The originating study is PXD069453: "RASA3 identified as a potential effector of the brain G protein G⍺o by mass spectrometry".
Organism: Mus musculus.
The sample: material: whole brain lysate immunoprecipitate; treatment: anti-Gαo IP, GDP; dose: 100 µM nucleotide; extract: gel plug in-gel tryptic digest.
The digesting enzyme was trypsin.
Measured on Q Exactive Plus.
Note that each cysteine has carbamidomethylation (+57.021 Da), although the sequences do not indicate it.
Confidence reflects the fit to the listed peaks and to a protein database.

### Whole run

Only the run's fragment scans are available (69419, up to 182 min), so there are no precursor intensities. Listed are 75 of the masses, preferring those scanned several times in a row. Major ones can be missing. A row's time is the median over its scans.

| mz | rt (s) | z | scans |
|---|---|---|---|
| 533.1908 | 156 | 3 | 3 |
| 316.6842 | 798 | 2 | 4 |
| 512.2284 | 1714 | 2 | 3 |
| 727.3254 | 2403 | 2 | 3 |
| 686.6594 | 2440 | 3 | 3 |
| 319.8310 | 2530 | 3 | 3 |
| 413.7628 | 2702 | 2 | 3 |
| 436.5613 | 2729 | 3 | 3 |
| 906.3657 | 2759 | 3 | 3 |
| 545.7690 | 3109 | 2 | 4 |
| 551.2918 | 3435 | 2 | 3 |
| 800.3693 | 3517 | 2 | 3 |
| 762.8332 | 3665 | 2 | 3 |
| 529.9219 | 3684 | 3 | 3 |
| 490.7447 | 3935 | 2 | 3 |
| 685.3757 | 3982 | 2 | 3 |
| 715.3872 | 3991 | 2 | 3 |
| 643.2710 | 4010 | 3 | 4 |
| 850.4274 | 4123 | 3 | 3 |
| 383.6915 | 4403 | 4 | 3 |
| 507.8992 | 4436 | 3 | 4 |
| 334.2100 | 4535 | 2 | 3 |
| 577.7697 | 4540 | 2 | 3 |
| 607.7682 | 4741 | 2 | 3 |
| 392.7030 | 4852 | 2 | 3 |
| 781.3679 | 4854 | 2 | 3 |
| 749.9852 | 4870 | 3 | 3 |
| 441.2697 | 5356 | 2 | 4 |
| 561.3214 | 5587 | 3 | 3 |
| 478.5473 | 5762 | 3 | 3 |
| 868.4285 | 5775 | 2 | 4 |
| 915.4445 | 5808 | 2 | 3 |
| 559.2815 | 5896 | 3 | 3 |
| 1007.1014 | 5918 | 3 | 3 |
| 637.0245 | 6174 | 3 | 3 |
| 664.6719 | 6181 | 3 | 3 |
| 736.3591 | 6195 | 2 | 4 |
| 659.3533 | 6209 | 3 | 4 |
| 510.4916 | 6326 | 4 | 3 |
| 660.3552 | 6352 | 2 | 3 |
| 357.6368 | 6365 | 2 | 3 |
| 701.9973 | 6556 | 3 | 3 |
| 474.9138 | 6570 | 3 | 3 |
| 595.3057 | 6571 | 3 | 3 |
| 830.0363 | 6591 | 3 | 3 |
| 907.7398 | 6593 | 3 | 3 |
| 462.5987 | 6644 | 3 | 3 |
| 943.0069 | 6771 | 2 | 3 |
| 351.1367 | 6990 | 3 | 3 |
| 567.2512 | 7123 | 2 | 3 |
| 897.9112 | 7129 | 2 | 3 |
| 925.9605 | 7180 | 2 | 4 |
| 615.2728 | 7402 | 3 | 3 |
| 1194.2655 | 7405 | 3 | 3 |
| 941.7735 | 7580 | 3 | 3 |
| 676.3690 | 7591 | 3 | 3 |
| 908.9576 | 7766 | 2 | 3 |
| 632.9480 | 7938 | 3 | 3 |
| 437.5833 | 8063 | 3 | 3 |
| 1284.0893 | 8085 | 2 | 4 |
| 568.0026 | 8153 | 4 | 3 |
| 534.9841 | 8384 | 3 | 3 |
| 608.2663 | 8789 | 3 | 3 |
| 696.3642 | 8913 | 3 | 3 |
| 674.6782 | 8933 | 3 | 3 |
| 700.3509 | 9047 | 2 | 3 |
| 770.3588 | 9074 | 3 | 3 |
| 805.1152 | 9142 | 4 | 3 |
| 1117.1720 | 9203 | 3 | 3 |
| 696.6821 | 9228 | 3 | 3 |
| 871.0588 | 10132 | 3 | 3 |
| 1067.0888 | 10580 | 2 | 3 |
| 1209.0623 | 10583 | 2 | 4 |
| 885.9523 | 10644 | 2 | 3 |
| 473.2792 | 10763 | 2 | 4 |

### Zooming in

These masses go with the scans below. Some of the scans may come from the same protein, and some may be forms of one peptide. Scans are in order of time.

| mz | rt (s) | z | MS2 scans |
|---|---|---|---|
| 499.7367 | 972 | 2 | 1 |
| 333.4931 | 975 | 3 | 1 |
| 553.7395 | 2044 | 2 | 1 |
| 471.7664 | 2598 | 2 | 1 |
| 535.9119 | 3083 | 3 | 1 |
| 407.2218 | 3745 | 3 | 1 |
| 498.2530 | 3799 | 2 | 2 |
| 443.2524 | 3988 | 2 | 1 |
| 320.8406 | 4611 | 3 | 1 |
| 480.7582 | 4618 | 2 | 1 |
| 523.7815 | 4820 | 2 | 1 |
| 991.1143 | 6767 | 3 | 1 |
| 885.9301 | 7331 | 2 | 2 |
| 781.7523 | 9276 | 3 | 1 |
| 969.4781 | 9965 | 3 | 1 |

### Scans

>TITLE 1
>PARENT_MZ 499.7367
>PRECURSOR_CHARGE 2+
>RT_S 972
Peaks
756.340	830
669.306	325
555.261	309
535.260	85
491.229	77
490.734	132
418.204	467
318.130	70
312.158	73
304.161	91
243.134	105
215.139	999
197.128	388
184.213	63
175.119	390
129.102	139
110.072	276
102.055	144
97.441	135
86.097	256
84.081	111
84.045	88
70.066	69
Rank 1: ELSNHNER (prob. 99%)
Fragment ions: 84.05: imm E-H2O, 86.10: imm L/I, 102.06: a1+, 110.07: imm H, 175.12: y1+, 215.14: a2+, 243.13: b2+, 304.16: y2+, 312.16: b3-H2O+, 418.20: y3+, 490.73: p-H2O++, 555.26: y4+, 669.31: y5+, 756.34: y6+

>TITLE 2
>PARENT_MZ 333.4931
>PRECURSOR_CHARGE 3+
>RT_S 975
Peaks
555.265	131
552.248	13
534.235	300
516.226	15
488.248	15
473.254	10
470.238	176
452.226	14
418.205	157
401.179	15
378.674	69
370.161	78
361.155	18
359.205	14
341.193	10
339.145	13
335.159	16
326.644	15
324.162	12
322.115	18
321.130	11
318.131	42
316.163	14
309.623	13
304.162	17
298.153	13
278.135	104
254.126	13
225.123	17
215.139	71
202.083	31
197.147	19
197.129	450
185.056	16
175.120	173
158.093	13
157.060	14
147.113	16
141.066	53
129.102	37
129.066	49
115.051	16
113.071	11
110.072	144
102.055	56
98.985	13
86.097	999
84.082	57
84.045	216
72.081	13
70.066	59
The same neutral mass as scan 1, at another charge and at about the same time. Recurring here: that scan's y1+, y2+, y3+ and y4+.
Rank 1: ELSNHNER (prob. 99%)
Fragment ions: 84.05: imm E-H2O, 86.10: imm L/I, 102.06: a1+, 110.07: imm H, 158.09: y1-NH3+, 175.12: y1+, 202.08: int. SN, 215.14: a2+, 225.12: b2-H2O+, 278.14: y4++, 304.16: y2+, 321.13: int. SNH-H2O, 326.64: y5-NH3++, 335.16: y5++, 339.15: int. SNH, 370.16: y6-NH3++, 378.67: y6++, 401.18: y3-NH3+, 418.21: y3+, 452.23: int. LSNH, 555.27: y4+

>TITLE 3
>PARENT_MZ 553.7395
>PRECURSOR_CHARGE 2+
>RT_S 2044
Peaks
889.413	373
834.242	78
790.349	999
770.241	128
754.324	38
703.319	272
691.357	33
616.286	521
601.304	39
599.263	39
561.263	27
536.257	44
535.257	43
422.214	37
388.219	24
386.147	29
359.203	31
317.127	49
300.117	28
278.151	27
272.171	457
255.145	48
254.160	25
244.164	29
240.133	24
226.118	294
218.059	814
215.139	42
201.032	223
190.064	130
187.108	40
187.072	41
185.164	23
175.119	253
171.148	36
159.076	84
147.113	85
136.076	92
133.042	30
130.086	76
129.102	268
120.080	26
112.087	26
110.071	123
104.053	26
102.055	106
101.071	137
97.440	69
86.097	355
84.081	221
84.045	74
Rank 1: GCVSSPCSPR (prob. 99%)
Fragment ions: 112.09: imm R-NH3, 133.04: imm C(cam), 175.12: y1+, 187.11: int. VS, 190.06: a2+, 218.06: b2+, 254.16: y2-H2O+, 255.15: y2-NH3+, 272.17: y2+, 317.13: b3+, 359.20: y3+, 386.15: b4-H2O+, 599.26: y5-NH3+, 616.29: y5+, 703.32: y6+, 790.35: y7+, 889.41: y8+

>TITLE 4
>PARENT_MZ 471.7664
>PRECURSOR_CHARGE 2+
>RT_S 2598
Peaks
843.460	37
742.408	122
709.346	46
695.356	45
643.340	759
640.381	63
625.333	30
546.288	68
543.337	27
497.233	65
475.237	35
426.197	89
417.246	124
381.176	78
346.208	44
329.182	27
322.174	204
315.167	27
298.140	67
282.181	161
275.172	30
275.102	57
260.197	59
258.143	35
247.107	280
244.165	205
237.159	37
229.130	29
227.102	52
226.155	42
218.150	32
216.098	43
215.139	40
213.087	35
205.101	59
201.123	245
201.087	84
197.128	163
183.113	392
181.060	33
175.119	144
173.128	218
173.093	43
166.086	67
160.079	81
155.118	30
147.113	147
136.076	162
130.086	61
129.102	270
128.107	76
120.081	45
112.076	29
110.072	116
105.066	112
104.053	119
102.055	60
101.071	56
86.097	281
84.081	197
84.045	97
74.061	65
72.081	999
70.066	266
Rank 1: VTVPEAQAK (prob. 99%)
Fragment ions: 70.07: imm P, 72.08: imm V, 74.06: imm T, 84.05: imm E-H2O, 84.08: imm K-NH3, 101.07: imm Q, 102.06: imm E, 129.10: y1-H2O+, 130.09: y1-NH3+, 147.11: y1+, 173.09: int. EA-CO, 173.13: a2+, 183.11: b2-H2O+, 197.13: int. VP, 201.09: int. EA, 201.12: b2+, 218.15: y2+, 227.10: int. PE, 282.18: b3-H2O+, 298.14: int. PEA, 322.17: y6++, 329.18: y3-NH3+, 346.21: y3+, 417.25: y4+, 426.20: int. PEAQ, 497.23: int. PEAQA, 546.29: y5+, 625.33: y6-H2O+, 643.34: y6+, 742.41: y7+, 843.46: y8+

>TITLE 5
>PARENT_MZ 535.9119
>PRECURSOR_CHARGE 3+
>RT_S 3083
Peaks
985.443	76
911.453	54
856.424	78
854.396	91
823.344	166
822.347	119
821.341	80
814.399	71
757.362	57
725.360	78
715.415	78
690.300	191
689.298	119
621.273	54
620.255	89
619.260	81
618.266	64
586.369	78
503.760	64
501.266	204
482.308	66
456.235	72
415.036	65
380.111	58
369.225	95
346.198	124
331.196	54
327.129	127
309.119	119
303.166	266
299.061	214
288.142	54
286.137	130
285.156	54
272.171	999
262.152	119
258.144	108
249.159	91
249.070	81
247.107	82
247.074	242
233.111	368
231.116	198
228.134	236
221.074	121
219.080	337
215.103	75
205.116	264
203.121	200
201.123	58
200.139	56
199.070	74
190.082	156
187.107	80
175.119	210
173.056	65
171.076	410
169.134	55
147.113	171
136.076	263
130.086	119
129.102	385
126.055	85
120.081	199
Rank 1: ESQYLMESHPEQK (prob. 90%)
Fragment ions: 129.10: y1-H2O+, 130.09: y1-NH3+, 136.08: imm Y, 147.11: y1+, 199.07: b2-H2O+, 258.14: y2-NH3+, 327.13: b3-H2O+, 501.27: y4+, 725.36: y6+, 854.40: y7+, 985.44: y8+

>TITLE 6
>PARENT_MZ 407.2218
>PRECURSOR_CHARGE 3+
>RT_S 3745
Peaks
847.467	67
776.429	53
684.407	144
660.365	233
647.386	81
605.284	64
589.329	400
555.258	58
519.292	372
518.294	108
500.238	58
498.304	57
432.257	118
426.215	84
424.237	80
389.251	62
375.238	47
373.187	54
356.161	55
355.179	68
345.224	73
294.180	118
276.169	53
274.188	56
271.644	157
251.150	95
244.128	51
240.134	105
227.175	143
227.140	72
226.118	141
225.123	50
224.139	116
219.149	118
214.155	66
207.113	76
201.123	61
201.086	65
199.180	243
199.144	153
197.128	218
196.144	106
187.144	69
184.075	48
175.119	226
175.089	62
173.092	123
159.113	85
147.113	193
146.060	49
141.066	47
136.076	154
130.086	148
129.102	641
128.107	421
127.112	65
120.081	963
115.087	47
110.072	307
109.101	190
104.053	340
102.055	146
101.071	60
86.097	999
Rank 1: QLMAEKPQFK (prob. 99%)
Fragment ions: 86.10: imm L/I, 101.07: a1+, 102.06: imm E, 104.05: imm M, 120.08: imm F, 129.10: y1-H2O+, 130.09: y1-NH3+, 147.11: y1+, 173.09: int. AE-CO, 201.09: int. AE, 214.16: a2+, 224.14: b2-H2O+, 225.12: b2-NH3+, 226.12: int. PQ, 276.17: y2-H2O+, 294.18: y2+, 355.18: b3-H2O+, 356.16: b3-NH3+, 373.19: b3+, 424.24: y7++, 426.22: b4-H2O+, 519.29: y4+, 555.26: b5-H2O+, 647.39: y5+, 776.43: y6+, 847.47: y7+

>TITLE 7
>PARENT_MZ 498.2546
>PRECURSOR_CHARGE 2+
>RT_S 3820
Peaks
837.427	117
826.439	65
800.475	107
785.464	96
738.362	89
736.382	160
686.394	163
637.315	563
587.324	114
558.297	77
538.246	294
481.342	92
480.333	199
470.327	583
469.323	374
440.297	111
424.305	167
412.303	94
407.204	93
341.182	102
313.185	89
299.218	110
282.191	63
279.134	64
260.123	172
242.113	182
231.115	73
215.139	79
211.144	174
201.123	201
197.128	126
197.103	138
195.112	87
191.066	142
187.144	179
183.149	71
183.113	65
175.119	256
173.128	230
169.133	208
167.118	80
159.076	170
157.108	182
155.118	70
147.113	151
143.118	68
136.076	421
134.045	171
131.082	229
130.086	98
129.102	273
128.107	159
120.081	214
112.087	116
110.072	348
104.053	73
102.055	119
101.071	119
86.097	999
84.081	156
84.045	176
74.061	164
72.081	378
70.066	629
Rank 1: SATVVMMTR (prob. 99%)
Fragment ions: 72.08: imm V, 74.06: imm T, 104.05: imm M, 112.09: imm R-NH3, 131.08: a2+, 157.11: y1-H2O+, 159.08: b2+, 175.12: y1+, 242.11: b3-H2O+, 260.12: b3+, 341.18: b4-H2O+, 407.20: y3+, 538.25: y4+, 637.32: y5+, 736.38: y6+, 837.43: y7+

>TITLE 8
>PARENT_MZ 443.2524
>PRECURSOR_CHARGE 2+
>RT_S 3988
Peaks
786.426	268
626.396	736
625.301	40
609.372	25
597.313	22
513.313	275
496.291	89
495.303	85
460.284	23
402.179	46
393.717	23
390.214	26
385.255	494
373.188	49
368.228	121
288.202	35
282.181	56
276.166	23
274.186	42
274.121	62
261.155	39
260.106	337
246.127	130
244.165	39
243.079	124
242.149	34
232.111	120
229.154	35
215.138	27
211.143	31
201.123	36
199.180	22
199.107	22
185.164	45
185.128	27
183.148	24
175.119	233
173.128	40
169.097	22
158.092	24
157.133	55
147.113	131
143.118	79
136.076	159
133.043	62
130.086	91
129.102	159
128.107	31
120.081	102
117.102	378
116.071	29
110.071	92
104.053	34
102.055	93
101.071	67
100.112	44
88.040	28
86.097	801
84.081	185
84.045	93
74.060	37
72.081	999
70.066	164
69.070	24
Rank 1: VCLQPIR (prob. 99%)
Fragment ions: 70.07: imm P, 72.08: imm V, 84.05: imm Q-NH3, 86.10: imm L/I, 101.07: imm Q, 133.04: imm C(cam), 158.09: y1-NH3+, 175.12: y1+, 183.15: int. PI-CO, 211.14: int. PI, 232.11: a2+, 242.15: int. LQ, 246.13: int. CL-CO, 260.11: b2+, 274.12: int. CL, 288.20: y2+, 368.23: y3-NH3+, 373.19: b3+, 385.26: y3+, 393.72: y6++, 402.18: int. CLQ, 495.30: y4-H2O+, 496.29: y4-NH3+, 513.31: y4+, 609.37: y5-NH3+, 626.40: y5+, 786.43: y6+

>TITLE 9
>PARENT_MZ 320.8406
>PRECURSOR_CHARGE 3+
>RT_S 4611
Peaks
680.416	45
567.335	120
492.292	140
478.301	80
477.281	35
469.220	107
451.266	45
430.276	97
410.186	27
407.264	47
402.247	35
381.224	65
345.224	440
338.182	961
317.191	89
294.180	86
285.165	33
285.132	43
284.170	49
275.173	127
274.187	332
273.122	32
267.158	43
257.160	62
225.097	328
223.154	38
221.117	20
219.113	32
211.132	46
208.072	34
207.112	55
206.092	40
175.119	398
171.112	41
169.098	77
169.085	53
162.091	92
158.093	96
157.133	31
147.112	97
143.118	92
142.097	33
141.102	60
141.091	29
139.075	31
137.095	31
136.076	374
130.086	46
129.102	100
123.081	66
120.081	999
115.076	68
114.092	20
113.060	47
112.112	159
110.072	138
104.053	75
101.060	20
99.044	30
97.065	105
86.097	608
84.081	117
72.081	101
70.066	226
Rank 1: SHLMFAVR (prob. 99%)
Fragment ions: 72.08: imm V, 86.10: imm L/I, 104.05: imm M, 110.07: imm H, 120.08: imm F, 143.12: int. AV-CO, 158.09: y1-NH3+, 171.11: int. AV, 175.12: y1+, 219.11: int. FA, 225.10: b2+, 257.16: y2-NH3+, 274.19: y2+, 338.18: b3+, 345.22: y3+, 469.22: b4+, 492.29: y4+

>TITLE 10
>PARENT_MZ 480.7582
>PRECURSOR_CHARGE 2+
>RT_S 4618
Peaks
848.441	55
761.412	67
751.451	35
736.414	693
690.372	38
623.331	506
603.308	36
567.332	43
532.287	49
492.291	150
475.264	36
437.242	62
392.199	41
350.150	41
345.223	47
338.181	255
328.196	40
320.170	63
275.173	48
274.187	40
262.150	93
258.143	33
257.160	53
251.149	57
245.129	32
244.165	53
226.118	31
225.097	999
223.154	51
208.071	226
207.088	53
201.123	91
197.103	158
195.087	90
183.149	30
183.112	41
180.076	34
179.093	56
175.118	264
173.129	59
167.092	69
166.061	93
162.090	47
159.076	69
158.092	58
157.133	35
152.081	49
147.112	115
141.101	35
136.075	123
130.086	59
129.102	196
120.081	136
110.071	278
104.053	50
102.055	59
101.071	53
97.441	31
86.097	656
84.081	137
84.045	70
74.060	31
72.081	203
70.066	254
Same neutral mass as scan 9, at another charge and at about the same time. Recurring here: scan 9's b2+, b3+, y1+, y2+, y3+ and y4+.
Rank 1: SHLMFAVR (prob. 99%)
Fragment ions: 72.08: imm V, 86.10: imm L/I, 104.05: imm M, 110.07: imm H, 120.08: imm F, 158.09: y1-NH3+, 175.12: y1+, 197.10: a2+, 207.09: b2-H2O+, 223.15: int. HL-CO, 225.10: b2+, 245.13: int. LM, 251.15: int. HL, 257.16: y2-NH3+, 274.19: y2+, 320.17: b3-H2O+, 328.20: y3-NH3+, 338.18: b3+, 345.22: y3+, 350.15: int. MFA, 392.20: int. LMF, 437.24: y7++, 475.26: y4-NH3+, 492.29: y4+, 623.33: y5+, 736.41: y6+

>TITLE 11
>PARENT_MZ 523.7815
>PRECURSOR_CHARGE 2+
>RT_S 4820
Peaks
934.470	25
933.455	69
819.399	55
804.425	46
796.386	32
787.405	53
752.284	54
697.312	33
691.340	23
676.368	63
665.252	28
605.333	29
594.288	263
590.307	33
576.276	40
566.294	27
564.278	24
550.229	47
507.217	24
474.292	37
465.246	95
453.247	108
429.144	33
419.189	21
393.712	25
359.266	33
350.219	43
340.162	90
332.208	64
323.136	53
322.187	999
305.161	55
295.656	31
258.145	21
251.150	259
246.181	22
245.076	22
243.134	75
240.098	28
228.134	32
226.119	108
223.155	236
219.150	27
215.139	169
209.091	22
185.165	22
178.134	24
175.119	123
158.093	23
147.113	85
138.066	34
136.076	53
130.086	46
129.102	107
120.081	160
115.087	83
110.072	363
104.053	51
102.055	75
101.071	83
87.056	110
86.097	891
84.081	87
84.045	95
Rank 1: IEQAMDLVK (prob. 99%)
Fragment ions: 84.05: imm E-H2O, 84.08: imm K-NH3, 86.10: imm L/I, 101.07: imm Q, 102.06: imm E, 104.05: imm M, 129.10: y1-H2O+, 130.09: y1-NH3+, 147.11: y1+, 215.14: a2+, 243.13: b2+, 246.18: y2+, 359.27: y3+, 393.71: y7-H2O++, 474.29: y4+, 605.33: y5+, 676.37: y6+, 787.41: y7-NH3+, 804.43: y7+
Probably mixed in: LKYEATISDMEDR [z=3] - 175.12: y1+, 419.19: y3+, 550.23: y4+, 665.25: y5+, 752.28: y6+

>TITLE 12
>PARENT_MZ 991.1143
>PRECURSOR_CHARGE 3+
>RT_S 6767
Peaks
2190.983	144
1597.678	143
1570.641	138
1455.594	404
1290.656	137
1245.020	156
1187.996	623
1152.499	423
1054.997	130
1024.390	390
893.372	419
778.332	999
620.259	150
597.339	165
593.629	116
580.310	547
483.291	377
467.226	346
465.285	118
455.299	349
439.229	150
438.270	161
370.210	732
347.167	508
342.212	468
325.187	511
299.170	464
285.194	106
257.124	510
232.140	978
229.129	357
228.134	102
Rank 1: LGAGALNPGSYASLEDTSDKMDGTASDDGR (prob. 90%)
Fragment ions: 228.13: int. LN, 232.14: y2+, 257.12: int. GAGA, 299.17: b4+, 325.19: int. LNP, 342.21: a5+, 347.17: y3+, 370.21: b5+, 455.30: a6+, 465.29: b6-H2O+, 483.29: b6+, 580.31: b7-NH3+, 597.34: b7+, 620.26: y6+, 778.33: y8+, 893.37: y9+, 1024.39: y10+, 1152.50: y11+, 1188.00: y23++, 1245.02: y24++, 1455.59: y14+, 1570.64: y15+

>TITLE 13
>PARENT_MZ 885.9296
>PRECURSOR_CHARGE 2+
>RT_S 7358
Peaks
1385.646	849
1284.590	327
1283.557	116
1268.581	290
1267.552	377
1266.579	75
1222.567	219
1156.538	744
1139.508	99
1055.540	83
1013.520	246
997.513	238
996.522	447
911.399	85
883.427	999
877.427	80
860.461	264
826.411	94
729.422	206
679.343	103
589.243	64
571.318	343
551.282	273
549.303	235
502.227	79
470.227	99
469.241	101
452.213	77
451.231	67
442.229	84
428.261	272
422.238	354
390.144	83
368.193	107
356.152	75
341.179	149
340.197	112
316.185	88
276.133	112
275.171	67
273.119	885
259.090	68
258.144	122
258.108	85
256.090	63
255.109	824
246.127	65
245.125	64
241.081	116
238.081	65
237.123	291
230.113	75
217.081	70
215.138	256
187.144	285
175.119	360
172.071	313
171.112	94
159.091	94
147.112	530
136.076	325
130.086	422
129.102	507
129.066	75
Rank 1: GNTLTQCLGFQEFQK (prob. 99%)
Fragment ions: 129.10: y1-H2O+, 130.09: y1-NH3+, 147.11: y1+, 171.11: int. LG, 172.07: b2+, 187.14: int. TL-CO, 215.14: int. TL, 230.11: int. TQ, 245.13: a3+, 255.11: b3-H2O+, 256.09: b3-NH3+, 258.11: int. QE, 258.14: y2-NH3+, 273.12: b3+, 275.17: y2+, 276.13: int. FQ, 316.19: int. TLT, 368.19: b4-H2O+, 390.14: int. TQC, 422.24: y3+, 469.24: b5-H2O+, 470.23: b5-NH3+, 551.28: y4+, 679.34: y5+, 826.41: y6+, 883.43: y7+, 996.52: y8+, 1139.51: y9-NH3+, 1156.54: y9+, 1266.58: y10-H2O+, 1284.59: y10+, 1385.65: y11+

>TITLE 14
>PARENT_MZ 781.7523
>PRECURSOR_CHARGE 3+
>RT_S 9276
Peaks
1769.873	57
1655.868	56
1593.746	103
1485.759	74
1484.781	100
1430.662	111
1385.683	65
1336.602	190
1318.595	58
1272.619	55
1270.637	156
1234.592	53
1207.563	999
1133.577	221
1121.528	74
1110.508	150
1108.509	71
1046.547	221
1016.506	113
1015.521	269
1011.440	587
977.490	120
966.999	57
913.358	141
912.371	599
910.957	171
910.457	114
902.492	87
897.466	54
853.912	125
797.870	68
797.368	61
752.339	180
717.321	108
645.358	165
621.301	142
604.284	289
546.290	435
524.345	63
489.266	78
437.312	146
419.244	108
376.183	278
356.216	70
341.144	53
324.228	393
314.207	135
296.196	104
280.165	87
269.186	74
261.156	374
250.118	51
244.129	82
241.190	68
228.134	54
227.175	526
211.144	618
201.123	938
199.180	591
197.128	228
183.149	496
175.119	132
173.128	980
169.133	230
Rank 1: SLLPLILYCHSGSGSLVGIDNK (prob. 99%)
Fragment ions: 173.13: a2+, 201.12: b2+, 244.13: y2-NH3+, 261.16: y2+, 296.20: b3-H2O+, 314.21: b3+, 324.23: int. LLP, 376.18: y3+, 437.31: int. LLPL, 489.27: y4+, 524.35: b5+, 546.29: y5+, 645.36: y6+, 797.37: y15++, 797.87: y15++ M+1, 853.91: y16++, 902.49: y9+, 910.46: y17++, 910.96: y17++ M+1, 967.00: y18++, 1015.52: y19++, 1046.55: y11+, 1133.58: y12+, 1270.64: y13+, 1430.66: y14+, 1593.75: y15+

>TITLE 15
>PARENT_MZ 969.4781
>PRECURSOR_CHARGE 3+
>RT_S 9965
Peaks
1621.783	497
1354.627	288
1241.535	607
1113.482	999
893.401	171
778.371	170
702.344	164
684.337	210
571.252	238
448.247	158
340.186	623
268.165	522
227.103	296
Rank 1: ETLNMLLPEIMPGLIQGYDNSESSVR (prob. 90%)
Fragment ions: 227.10: int. PE, 268.17: int. PGL, 340.19: int. LPE, 448.25: y4+, 571.25: b5-H2O+, 684.34: b6-H2O+, 702.34: b6+, 778.37: y7+, 893.40: y8+, 1113.48: y10+, 1241.54: y11+, 1354.63: y12+, 1621.78: y15+

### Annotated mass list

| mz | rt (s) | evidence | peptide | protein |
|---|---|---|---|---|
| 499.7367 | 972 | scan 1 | ELSNHNER | Clasp2 (or a close relative) |
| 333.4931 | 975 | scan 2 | ELSNHNER | Clasp2 (or a close relative) |
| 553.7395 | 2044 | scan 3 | GCVSSPCSPR | Tsc22d4 |
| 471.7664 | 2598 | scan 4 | VTVPEAQAK | Slc24a2 |
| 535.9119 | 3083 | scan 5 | ESQYLMESHPEQK | Sptb |
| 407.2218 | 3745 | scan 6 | QLMAEKPQFK | Sptb |
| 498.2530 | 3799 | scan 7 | SATVVMMTR | Ptprs |
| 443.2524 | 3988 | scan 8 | VCLQPIR | Ptprs (or a close relative) |
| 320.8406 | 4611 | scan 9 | SHLMFAVR | Tsc22d4 |
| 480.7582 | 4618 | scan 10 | SHLMFAVR | Tsc22d4 |
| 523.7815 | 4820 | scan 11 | IEQAMDLVK | Tsc22d4 (or a close relative) |
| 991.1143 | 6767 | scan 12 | LGAGALNPGSYASLEDTSDKMDGTASDDGR | Clasp2 |
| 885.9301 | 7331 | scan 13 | GNTLTQCLGFQEFQK | Sptb |
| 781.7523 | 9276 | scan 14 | SLLPLILYCHSGSGSLVGIDNK | Tsc22d4 |
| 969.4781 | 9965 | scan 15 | ETLNMLLPEIMPGLIQGYDNSESSVR | Clasp2 |

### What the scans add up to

- Scans 1, 2, 12 and 15: 3 peptides of CLIP-associating protein 2 (Clasp2, Q8BRT1). These scans cover residues 401-430, 1058-1065 and 1204-1229 of its 1286 residues. 1 of the peptides could also come from a close relative.
- Scans 3, 9, 10, 11 and 14: 4 peptides of Tsc22 domain family, member 4 (Tsc22d4, D3YZZ4). These scans cover residues 31-40 and 73-111 of its 168 residues. 1 of the peptides could also come from a close relative.
- Scans 5, 6 and 13: 3 peptides of Spectrin beta chain, erythrocytic (Sptb, P15508). These scans cover residues 1009-1021, 1153-1167 and 1330-1339 of its 2128 residues.
- Scans 7 and 8: 2 peptides of Receptor-type tyrosine-protein phosphatase S (Ptprs, B0V2N1). These scans cover residues 1443-1451 and 1681-1687 of its 1907 residues. 1 of the peptides could also come from a close relative.